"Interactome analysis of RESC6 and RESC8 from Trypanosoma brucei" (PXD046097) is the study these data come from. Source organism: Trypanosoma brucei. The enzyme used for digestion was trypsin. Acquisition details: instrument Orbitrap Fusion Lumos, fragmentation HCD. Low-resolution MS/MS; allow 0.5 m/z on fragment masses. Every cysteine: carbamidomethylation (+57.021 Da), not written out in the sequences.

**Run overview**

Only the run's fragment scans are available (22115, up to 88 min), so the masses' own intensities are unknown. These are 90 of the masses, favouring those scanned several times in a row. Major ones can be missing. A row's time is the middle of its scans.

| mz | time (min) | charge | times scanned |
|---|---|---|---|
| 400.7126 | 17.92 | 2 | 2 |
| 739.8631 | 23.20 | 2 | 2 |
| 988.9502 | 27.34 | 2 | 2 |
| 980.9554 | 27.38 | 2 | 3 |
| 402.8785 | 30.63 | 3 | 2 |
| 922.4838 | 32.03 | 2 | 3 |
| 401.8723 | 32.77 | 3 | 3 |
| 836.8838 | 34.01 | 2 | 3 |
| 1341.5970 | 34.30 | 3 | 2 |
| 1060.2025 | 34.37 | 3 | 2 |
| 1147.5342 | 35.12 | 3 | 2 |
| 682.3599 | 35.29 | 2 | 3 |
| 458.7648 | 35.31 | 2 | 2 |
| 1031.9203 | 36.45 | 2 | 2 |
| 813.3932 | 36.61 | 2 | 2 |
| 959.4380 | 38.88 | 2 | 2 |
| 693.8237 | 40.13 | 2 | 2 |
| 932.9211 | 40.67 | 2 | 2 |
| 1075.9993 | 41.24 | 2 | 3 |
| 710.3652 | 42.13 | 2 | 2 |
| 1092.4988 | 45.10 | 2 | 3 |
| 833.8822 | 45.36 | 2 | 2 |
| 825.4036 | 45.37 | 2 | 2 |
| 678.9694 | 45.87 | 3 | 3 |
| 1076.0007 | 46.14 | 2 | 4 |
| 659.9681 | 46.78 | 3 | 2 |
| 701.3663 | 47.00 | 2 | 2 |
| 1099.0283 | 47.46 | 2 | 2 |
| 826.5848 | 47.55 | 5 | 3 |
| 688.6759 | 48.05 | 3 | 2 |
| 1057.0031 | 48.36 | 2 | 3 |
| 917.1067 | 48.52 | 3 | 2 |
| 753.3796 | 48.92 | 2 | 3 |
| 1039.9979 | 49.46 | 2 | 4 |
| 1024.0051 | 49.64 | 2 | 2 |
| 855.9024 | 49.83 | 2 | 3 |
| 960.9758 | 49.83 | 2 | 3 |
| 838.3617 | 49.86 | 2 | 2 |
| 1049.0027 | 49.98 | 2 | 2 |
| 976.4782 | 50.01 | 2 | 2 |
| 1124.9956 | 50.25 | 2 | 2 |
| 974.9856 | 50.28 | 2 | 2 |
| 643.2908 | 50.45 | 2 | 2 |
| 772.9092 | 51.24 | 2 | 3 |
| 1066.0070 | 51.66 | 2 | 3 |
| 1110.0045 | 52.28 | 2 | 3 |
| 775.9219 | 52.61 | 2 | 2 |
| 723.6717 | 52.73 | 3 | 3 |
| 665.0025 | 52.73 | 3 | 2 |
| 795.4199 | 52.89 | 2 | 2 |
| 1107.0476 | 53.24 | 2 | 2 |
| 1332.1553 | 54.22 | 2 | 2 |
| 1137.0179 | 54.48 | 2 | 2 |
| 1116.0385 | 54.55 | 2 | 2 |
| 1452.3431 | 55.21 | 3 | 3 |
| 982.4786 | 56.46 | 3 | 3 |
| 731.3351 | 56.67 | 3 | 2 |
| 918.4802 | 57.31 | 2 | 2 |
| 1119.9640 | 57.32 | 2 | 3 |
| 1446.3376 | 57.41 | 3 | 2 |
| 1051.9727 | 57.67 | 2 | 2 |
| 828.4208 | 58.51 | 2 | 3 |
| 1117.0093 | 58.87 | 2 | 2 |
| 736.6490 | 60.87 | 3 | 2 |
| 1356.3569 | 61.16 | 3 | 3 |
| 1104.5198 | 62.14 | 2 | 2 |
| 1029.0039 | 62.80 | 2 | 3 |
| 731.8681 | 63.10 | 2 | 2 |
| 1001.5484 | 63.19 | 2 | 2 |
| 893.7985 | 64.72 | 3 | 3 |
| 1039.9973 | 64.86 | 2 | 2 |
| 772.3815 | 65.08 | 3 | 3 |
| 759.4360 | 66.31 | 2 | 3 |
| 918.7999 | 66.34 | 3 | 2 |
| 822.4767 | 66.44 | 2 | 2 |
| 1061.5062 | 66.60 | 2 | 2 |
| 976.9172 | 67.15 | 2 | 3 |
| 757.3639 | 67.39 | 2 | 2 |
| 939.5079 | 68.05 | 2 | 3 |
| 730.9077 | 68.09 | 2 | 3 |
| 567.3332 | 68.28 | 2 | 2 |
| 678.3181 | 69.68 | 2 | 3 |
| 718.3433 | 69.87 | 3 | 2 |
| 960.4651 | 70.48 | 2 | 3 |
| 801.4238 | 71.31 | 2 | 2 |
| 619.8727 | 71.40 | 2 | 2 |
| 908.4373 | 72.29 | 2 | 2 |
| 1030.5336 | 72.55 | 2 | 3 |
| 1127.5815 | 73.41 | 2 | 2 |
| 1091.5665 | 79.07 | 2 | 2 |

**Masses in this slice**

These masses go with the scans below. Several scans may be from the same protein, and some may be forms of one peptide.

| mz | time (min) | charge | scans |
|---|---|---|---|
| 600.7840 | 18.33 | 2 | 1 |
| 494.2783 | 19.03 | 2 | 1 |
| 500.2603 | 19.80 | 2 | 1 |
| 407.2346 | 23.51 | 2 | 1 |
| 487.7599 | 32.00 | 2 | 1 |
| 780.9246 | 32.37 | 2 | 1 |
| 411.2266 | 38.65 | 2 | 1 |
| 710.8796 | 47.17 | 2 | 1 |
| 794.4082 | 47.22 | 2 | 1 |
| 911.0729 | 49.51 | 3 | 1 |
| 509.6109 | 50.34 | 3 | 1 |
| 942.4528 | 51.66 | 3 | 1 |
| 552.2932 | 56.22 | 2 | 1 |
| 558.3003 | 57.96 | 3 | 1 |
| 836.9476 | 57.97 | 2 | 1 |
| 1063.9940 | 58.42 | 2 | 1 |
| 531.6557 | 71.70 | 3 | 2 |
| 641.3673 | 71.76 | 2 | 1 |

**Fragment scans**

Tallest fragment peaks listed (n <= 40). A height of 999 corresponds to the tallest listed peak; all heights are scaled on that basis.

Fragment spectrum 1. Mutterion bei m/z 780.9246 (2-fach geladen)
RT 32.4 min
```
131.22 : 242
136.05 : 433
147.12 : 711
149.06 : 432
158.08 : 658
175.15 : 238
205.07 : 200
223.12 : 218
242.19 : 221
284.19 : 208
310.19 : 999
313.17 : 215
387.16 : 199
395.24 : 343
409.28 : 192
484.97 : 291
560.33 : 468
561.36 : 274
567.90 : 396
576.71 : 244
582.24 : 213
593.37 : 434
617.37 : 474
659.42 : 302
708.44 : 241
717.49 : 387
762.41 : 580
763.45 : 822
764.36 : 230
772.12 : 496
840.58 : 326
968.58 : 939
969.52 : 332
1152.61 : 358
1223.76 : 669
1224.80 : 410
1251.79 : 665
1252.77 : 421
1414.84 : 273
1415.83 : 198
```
Call: LQALREEQPSVYK [high, 99%]
Source protein: Uncharacterized protein (Tb07.28B13.610, Q57WG1)
Peak assignments:
  310.19 y2
  968.58 b8
  147.12 y1
  1251.79 b11
  772.12 precursor-18^2+
  593.37 y5
  136.05 immonium Y
  1252.77 b11 M+1
  1152.61 b10
  969.52 b8 M+1
  840.58 b7
  484.97 b8^2+
  1414.84 b12
  242.19 b2
  313.17 b3
  582.24 b5
  1415.83 b12 M+1
  409.28 y3 or b4-17

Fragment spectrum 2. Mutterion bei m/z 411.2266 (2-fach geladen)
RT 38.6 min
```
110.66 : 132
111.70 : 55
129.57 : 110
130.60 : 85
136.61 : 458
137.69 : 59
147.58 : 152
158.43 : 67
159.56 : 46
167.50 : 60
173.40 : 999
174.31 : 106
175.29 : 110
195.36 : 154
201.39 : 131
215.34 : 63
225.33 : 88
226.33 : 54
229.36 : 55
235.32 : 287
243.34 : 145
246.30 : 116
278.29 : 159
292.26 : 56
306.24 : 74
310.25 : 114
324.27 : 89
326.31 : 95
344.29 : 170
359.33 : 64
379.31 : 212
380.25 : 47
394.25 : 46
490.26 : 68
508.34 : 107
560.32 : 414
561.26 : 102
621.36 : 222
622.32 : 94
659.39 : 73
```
Call: SLLETMK [high, 98%]
Source protein: Cytochrome c oxidase subunit V, putative (Tb09.160.1820, Q38FK9)
Peak assignments:
  173.40 a2
  621.36 y5
  379.31 y3
  278.29 y2
  508.34 y4
  622.32 y5 M+1
  490.26 y4-18
  380.25 y3 M+1

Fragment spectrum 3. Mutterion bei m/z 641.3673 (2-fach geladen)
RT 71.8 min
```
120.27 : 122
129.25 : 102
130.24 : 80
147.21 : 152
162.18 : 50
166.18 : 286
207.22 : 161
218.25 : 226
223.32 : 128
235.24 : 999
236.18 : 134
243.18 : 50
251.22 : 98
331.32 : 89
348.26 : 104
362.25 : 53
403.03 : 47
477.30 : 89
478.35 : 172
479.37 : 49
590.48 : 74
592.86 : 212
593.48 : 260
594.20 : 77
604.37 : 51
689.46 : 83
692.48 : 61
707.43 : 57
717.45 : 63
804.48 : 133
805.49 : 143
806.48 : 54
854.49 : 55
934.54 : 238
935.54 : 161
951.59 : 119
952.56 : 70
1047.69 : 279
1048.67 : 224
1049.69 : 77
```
Call: PHIELVDFLAK [high, 99%]
Source protein: Cytochrome c oxidase subunit V, putative (Tb09.160.1820, Q38FK9)
Peak assignments:
  235.24 b2
  1047.69 y9
  593.48 y5
  934.54 y8
  218.25 y2
  1048.67 y9 M+1
  592.86 y10^2+
  478.35 y4
  207.22 a2
  935.54 y8 M+1
  147.21 y1
  805.49 y7
  804.48 b7
  120.27 immonium F
  951.59 b8
  348.26 b3
  129.25 y1-18
  331.32 y3
  477.30 b4
  689.46 b6
  590.48 b5
  952.56 b8 M+1
  692.48 y6
  806.48 y7 M+1
  479.37 y4 M+1

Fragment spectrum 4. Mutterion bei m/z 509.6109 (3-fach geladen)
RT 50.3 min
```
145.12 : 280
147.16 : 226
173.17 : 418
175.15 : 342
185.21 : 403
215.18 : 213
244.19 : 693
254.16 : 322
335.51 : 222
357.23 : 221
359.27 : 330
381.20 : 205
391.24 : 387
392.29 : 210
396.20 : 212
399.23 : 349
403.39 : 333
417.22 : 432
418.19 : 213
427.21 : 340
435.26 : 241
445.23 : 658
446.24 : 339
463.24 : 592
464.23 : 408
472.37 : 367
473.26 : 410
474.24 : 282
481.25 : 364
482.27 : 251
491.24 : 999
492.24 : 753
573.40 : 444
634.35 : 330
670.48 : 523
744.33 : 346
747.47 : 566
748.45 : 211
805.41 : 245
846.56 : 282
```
Call: VFCHAELPTLLAR [high, 99%]
Source protein: Protein-serine/threonine kinase (TB927.1.1000, Q4GZB8)
Peak assignments:
  670.48 y6
  573.40 y5
  472.37 y4
  744.33 b6
  175.15 y1
  359.27 y3
  335.51 y6^2+

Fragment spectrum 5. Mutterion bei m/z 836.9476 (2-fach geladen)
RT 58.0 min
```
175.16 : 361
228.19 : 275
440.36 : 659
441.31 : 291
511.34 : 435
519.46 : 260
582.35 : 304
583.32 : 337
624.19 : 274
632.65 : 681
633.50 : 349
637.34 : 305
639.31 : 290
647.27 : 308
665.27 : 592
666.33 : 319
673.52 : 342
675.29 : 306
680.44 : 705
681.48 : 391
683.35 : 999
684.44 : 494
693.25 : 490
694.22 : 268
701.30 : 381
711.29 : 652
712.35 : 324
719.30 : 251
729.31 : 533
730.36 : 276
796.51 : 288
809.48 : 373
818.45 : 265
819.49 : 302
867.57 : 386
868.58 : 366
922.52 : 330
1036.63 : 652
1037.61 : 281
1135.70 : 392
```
Call: VGFSFVNLEPISHAR [high, 99%]
Source protein: Terminal uridylyltransferase 1 (KRET1, Q8WQX5)
Peak assignments:
  680.44 y6
  1036.63 y9
  1135.70 y10
  681.48 y6 M+1
  809.48 y7
  175.16 y1
  583.32 y5
  922.52 y8
  637.34 b6
  1037.61 y9 M+1
  228.19 y2-18

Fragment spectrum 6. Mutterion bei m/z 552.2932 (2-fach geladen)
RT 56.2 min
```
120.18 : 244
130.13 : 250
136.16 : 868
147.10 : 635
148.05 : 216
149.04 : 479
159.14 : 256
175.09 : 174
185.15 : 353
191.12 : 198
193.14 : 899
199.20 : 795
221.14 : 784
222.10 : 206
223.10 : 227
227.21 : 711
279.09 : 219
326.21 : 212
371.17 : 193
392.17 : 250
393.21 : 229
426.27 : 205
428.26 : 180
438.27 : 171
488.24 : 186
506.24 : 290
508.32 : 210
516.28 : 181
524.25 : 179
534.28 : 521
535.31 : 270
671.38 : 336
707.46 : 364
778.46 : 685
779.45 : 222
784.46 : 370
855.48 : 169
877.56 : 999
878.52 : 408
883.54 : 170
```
Call: GYVIYDFVK [high, 99%]
Source protein: Retrotransposon hot spot (RHS) protein, putative (25N24.105, Q585H0)
Peak assignments:
  193.14 a2
  136.16 immonium Y
  221.14 b2
  147.10 y1
  784.46 y6
  671.38 y5
  130.13 y1-17
  120.18 immonium F
  508.32 y4
  883.54 y7

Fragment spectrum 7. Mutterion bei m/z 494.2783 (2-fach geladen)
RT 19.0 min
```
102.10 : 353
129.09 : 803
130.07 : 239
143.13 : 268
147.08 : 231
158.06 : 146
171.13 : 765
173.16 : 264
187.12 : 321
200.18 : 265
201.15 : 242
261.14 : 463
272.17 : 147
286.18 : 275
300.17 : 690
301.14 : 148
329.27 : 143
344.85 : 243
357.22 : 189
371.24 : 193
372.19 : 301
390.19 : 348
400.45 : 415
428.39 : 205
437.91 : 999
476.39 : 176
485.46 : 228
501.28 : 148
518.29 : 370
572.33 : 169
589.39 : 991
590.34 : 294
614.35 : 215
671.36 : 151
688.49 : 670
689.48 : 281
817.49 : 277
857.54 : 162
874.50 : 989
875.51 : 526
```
Call: LGEVAKENK [high, 99%]
Source protein: Cytochrome c oxidase subunit V, putative (Tb09.160.1820, Q38FK9)
Peak assignments:
  437.91 y8^2+
  589.39 y5
  874.50 y8
  129.09 y1-18
  171.13 b2
  300.17 b3
  688.49 y6
  875.51 y8 M+1
  261.14 y2
  518.29 y4
  390.19 y3
  372.19 y3-18
  590.34 y5 M+1
  689.48 y6 M+1
  817.49 y7
  286.18 y5-18^2+
  143.13 a2
  344.85 y6^2+
  147.08 y1
  485.46 precursor-18^2+
  371.24 a4
  572.33 y5-17
  857.54 y8-17
  671.36 y6-17
  501.28 y4-17
  272.17 a3

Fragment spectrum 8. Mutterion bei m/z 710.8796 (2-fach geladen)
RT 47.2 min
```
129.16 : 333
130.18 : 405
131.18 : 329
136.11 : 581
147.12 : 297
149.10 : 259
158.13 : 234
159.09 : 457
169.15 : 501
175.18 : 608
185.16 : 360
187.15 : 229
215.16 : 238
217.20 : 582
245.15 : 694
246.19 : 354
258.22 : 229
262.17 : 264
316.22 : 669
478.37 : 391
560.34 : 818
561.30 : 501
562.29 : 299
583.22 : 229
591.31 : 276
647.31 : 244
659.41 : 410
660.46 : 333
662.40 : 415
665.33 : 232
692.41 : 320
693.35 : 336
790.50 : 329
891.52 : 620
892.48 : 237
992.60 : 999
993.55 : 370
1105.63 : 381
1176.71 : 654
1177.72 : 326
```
Call: LMALTTQAISESR [high, 99%]
Source protein: Terminal uridylyltransferase 1 (KRET1, Q8WQX5)
Peak assignments:
  992.60 y9
  245.15 b2
  316.22 b3
  1176.71 y11
  891.52 y8
  175.18 y1
  217.20 a2
  662.40 y6
  478.37 y4
  1105.63 y10
  993.55 y9 M+1
  790.50 y7
  1177.72 y11 M+1
  591.31 y5
  262.17 y2
  892.48 y8 M+1
  158.13 y1-17

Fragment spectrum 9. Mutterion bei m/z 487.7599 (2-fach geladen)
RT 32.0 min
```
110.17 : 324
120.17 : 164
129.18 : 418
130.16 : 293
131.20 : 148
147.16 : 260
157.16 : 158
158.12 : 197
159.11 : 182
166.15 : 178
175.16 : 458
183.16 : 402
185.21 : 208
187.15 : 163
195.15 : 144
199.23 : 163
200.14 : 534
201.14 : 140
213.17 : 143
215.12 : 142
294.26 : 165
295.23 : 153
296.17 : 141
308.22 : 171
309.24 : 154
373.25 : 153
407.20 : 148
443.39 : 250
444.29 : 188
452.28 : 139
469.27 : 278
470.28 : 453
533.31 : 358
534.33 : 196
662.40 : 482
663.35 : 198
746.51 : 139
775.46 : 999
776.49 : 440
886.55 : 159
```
Call: AQLECVVR [high, 99%]
Source protein: Terminal uridylyltransferase 1 (KRET1, Q8WQX5)
Peak assignments:
  775.46 y6
  200.14 b2
  662.40 y5
  175.16 y1
  776.49 y6 M+1
  183.16 b2-17
  533.31 y4
  443.39 y7-18^2+
  663.35 y5 M+1
  158.12 y1-17
  157.16 y1-18
  373.25 y3
  452.28 y7^2+

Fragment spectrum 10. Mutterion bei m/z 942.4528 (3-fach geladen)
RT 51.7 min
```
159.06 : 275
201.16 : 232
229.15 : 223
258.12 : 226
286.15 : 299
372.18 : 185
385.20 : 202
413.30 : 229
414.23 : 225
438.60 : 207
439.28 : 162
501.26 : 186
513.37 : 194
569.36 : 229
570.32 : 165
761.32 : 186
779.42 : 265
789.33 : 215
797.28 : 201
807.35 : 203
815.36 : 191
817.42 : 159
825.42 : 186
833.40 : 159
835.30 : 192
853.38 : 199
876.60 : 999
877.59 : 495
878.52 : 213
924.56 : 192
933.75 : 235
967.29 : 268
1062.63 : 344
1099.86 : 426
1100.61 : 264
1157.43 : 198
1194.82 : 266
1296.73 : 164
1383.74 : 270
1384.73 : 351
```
Call: VEGAGVDPASCAGASLSSFGEPPIGVHEK [fairly high, 90%]
Source protein: Terminal uridylyltransferase 1 (KRET1, Q8WQX5)
Peak assignments:
  876.60 y8
  877.59 y8 M+1
  1099.86 y22^2+
  1062.63 y10
  286.15 b3
  1383.74 y13
  779.42 y7
  201.16 a2
  569.36 y5
  413.30 y3
  258.12 a3 or y2-18
  229.15 b2
  1157.43 y23^2+ or b25^2+
  513.37 b6
  1296.73 y12

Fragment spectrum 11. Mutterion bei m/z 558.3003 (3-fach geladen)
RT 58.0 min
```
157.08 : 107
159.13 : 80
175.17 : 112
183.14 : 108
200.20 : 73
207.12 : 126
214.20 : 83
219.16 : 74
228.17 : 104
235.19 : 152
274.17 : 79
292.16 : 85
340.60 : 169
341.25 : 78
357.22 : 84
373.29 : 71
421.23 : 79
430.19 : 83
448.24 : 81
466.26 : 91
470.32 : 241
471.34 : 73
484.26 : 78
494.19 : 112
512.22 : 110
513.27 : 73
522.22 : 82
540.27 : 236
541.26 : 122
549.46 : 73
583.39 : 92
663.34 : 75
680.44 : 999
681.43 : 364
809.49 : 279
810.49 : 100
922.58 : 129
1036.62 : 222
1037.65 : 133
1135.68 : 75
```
Same neutral mass as scan 5, in a different charge state and at about the same time. Recurring here: that scan's y1, y5, y6, y7, y8, y9 and y10.
Call: VGFSFVNLEPISHAR [high, 99%]
Source protein: Terminal uridylyltransferase 1 (KRET1, Q8WQX5)
Peak assignments:
  680.44 y6
  681.43 y6 M+1
  809.49 y7
  470.32 y4
  1036.62 y9
  1037.65 y9 M+1
  922.58 y8
  175.17 y1
  157.08 b2
  228.17 y2-18
  810.49 y7 M+1
  583.39 y5
  292.16 y5^2+
  1135.68 y10
  663.34 y6-17
  471.34 y4 M+1
  373.29 b4-18

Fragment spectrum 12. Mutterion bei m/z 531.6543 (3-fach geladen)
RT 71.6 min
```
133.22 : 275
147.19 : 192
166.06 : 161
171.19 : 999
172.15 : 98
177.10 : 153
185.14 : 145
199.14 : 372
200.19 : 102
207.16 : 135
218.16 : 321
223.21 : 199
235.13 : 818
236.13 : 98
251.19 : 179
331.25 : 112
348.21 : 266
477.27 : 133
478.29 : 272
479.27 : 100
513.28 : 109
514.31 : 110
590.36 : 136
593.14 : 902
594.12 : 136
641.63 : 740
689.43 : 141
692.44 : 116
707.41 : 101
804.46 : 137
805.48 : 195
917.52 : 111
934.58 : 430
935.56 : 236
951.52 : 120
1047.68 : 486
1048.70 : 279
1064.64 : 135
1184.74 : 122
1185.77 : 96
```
Compared with scan 3, the neutral mass is about 311.22 Da heavier. Shared peaks include scan 3's y2, y3, y4, y6, y7, y8, y9 and y10^2+.
Call: VVIPHIELVDFLAK [high, 99%]
Source protein: Cytochrome c oxidase subunit V, putative (Tb09.160.1820, Q38FK9)
Peak assignments:
  171.19 a2
  593.14 y10^2+
  641.63 y11^2+
  1047.68 y9
  934.58 y8
  199.14 b2
  218.16 y2
  1048.70 y9 M+1
  478.29 y4
  935.56 y8 M+1
  805.48 y7
  147.19 y1
  166.06 y3^2+
  1184.74 y10
  692.44 y6
  331.25 y3
  917.52 y8-17
  479.27 y4 M+1
  1185.77 y10 M+1

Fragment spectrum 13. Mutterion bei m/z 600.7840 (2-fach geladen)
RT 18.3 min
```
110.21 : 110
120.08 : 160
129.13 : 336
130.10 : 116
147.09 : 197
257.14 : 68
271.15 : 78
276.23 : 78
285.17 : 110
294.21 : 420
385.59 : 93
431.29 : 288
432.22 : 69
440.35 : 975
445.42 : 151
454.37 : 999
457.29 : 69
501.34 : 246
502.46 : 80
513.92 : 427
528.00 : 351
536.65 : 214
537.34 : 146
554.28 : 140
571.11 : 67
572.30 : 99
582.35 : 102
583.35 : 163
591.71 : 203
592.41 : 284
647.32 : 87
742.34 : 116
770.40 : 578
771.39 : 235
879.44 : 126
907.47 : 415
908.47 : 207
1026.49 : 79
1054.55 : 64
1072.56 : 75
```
Call: MREHSEHFK [high, 99%]
Source protein: Kinetoplastid membrane protein 11 (KMP-11/1, P69300)
Peak assignments:
  454.37 b7^2+
  770.40 b6
  294.21 y2
  907.47 b7
  528.00 b8^2+
  129.13 y1-18
  431.29 y3
  771.39 b6 M+1
  908.47 b7 M+1
  591.71 precursor-18^2+
  147.09 y1
  120.08 immonium F
  537.34 b4-17
  554.28 b4
  879.44 a7
  742.34 a6
  110.21 immonium H
  647.32 y5
  1026.49 a8
  276.23 y2-18
  271.15 b2-17
  432.22 y3 M+1
  457.29 y7^2+
  1054.55 b8

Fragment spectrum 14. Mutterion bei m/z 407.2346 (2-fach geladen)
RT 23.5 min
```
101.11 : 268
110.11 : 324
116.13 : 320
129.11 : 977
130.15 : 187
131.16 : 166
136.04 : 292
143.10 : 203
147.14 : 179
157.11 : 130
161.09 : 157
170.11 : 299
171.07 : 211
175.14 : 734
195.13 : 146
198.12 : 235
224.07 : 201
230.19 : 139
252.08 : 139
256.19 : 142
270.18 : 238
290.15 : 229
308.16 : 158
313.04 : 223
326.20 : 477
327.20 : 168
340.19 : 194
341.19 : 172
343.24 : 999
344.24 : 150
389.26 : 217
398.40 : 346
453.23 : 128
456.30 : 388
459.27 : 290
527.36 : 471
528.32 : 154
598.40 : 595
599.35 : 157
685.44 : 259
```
Call: QSAALPAR [high, 99%]
Source protein: Terminal uridylyltransferase 1 (KRET1, Q8WQX5)
Peak assignments:
  343.24 y3
  175.14 y1
  598.40 y6
  326.20 y3-17
  527.36 y5
  456.30 y4
  398.40 precursor-18^2+
  101.11 a1
  685.44 y7
  270.18 b3-17
  198.12 b2-18
  340.19 b4-18
  599.35 y6 M+1
  528.32 y5 M+1
  157.11 y1-18
  453.23 b5-18

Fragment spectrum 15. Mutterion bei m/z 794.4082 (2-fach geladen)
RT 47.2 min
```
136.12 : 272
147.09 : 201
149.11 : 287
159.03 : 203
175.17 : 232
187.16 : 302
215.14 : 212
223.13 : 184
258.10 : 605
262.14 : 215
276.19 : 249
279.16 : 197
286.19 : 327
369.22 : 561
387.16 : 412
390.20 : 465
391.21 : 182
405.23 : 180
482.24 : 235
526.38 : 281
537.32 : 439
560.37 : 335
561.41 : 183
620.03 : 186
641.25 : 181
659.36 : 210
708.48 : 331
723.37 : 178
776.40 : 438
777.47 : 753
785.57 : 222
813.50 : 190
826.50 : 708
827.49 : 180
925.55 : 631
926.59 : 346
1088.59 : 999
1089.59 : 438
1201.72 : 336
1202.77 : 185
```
Call: DGLTLYVGNEHLEK [high, 99%]
Source protein: Uncharacterized protein (Tb07.28B13.610, Q57WG1)
Peak assignments:
  1088.59 y9
  826.50 y7
  925.55 y8
  258.10 a3
  369.22 b4-18
  1089.59 y9 M+1
  387.16 b4
  926.59 y8 M+1
  1201.72 y10
  708.48 y12^2+
  286.19 b3
  526.38 y4
  136.12 immonium Y
  276.19 y2
  482.24 b5-18
  785.57 precursor-18^2+
  147.09 y1
  1202.77 y10 M+1
  827.49 y7 M+1

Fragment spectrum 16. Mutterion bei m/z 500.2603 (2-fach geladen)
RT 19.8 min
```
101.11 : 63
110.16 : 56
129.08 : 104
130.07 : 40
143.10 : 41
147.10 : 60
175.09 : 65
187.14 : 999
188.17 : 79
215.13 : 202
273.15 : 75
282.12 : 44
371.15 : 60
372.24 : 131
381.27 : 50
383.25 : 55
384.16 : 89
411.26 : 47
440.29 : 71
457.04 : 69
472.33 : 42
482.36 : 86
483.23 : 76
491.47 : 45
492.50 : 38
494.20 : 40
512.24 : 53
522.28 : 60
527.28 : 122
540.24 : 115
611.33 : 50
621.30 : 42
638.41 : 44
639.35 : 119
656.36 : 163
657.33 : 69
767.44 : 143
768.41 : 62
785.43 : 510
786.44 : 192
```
Call: TLEESGHVK [high, 99%]
Source protein: Uncharacterized protein (Tb03.26J7.740, Q580J9)
Peak assignments:
  187.14 a2
  785.43 y7
  215.13 b2
  786.44 y7 M+1
  656.36 y6
  767.44 y7-18
  527.28 y5
  639.35 y6-17
  129.08 y1-18
  384.16 y7-18^2+
  440.29 y4
  657.33 y6 M+1
  147.10 y1
  110.16 immonium H
  383.25 y3
  638.41 y6-18

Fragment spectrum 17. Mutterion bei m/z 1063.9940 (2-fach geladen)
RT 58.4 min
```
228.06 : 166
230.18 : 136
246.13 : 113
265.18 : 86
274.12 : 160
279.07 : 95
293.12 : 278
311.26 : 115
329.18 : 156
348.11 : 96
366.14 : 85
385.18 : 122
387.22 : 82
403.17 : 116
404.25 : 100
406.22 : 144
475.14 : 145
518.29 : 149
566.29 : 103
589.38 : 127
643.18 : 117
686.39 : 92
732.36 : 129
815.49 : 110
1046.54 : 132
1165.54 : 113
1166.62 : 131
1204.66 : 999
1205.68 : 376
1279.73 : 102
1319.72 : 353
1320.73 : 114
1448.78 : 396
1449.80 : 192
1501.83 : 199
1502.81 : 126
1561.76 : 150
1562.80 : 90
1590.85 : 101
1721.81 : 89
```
Call: YELCIEDPYEENLNLGR [high, 99%]
Source protein: Terminal uridylyltransferase 1 (KRET1, Q8WQX5)
Peak assignments:
  1204.66 y10
  1448.78 y12
  1205.68 y10 M+1
  1319.72 y11
  293.12 b2
  1449.80 y12 M+1
  1561.76 y13
  406.22 b3
  1320.73 y11 M+1
  1165.54 b9-18
  815.49 y7
  566.29 b4
  686.39 y6
  1562.80 y13 M+1
  1721.81 y14
  265.18 a2

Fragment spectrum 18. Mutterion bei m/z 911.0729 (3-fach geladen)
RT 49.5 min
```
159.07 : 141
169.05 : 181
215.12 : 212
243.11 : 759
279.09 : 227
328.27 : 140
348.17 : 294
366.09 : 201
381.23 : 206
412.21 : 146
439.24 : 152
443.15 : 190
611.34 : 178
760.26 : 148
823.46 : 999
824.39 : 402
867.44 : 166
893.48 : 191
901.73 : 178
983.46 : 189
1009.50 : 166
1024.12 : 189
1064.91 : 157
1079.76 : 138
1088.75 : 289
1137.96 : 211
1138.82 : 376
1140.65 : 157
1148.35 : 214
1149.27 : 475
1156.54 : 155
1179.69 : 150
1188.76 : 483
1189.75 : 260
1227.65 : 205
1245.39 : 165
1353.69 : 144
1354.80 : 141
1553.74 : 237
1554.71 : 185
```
Call: GGQLTVEMDGHHLEAFADPDDDYAK [fairly high, 90%]
Source protein: Cytochrome c oxidase subunit V, putative (Tb09.160.1820, Q38FK9)
Peak assignments:
  823.46 y7
  243.11 b3
  1188.76 y21^2+
  824.39 y7 M+1
  1088.75 y19^2+
  215.12 a3
  1137.96 y20^2+
  381.23 y3
  1227.65 y11
  1024.12 y18^2+
  611.34 y5
  1009.50 y9
  1245.39 y22^2+
  1156.54 y10
  439.24 b5-18
  1179.69 y21-18^2+
  412.21 y7^2+
  328.27 a4
  1079.76 y19-18^2+

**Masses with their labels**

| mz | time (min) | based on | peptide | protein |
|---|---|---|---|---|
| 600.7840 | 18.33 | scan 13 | MREHSEHFK | KMP-11/1 |
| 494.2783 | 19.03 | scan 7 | LGEVAKENK | Cytochrome c oxidase subunit V, putative (Q38FK9) |
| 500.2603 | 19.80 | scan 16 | TLEESGHVK | Tb03.26J7.740 |
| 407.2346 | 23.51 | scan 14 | QSAALPAR | KRET1 |
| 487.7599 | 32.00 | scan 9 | AQLECVVR | KRET1 |
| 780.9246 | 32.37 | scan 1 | LQALREEQPSVYK | Tb07.28B13.610 |
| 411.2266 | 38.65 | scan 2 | SLLETMK | Cytochrome c oxidase subunit V, putative (Q38FK9) |
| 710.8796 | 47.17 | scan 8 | LMALTTQAISESR | KRET1 |
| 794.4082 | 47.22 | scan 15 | DGLTLYVGNEHLEK | Tb07.28B13.610 |
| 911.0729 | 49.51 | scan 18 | GGQLTVEMDGHHLEAFADPDDDYAK | Cytochrome c oxidase subunit V, putative (Q38FK9) |
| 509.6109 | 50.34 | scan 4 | VFCHAELPTLLAR | Protein-serine/threonine kinase (Q4GZB8) |
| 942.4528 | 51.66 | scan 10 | VEGAGVDPASCAGASLSSFGEPPIGVHEK | KRET1 |
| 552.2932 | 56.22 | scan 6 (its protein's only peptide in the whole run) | GYVIYDFVK | 25N24.105 (rests on one peptide) |
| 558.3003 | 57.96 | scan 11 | VGFSFVNLEPISHAR | KRET1 |
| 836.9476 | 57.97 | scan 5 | VGFSFVNLEPISHAR | KRET1 |
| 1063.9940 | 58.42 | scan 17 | YELCIEDPYEENLNLGR | KRET1 |
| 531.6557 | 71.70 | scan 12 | VVIPHIELVDFLAK | Cytochrome c oxidase subunit V, putative (Q38FK9) |
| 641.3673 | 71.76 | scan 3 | PHIELVDFLAK | Cytochrome c oxidase subunit V, putative (Q38FK9) |

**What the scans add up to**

- Scans 1 and 15: 2 peptides of Uncharacterized protein (Tb07.28B13.610, Q57WG1). These scans cover residues 342-355 and 360-372 of its 449 residues.
- Scans 2, 3, 7, 12 and 18: 5 peptides of Cytochrome c oxidase subunit V, putative (Tb09.160.1820, Q38FK9). These scans cover residues 64-72 and 105-150 of its 196 residues.
- Scans 5, 8, 9, 10, 11, 14 and 17: 6 peptides of Terminal uridylyltransferase 1 (KRET1, Q8WQX5). These scans cover residues 278-285, 344-358, 648-664, 711-718, 723-735 and 765-793 of its 976 residues.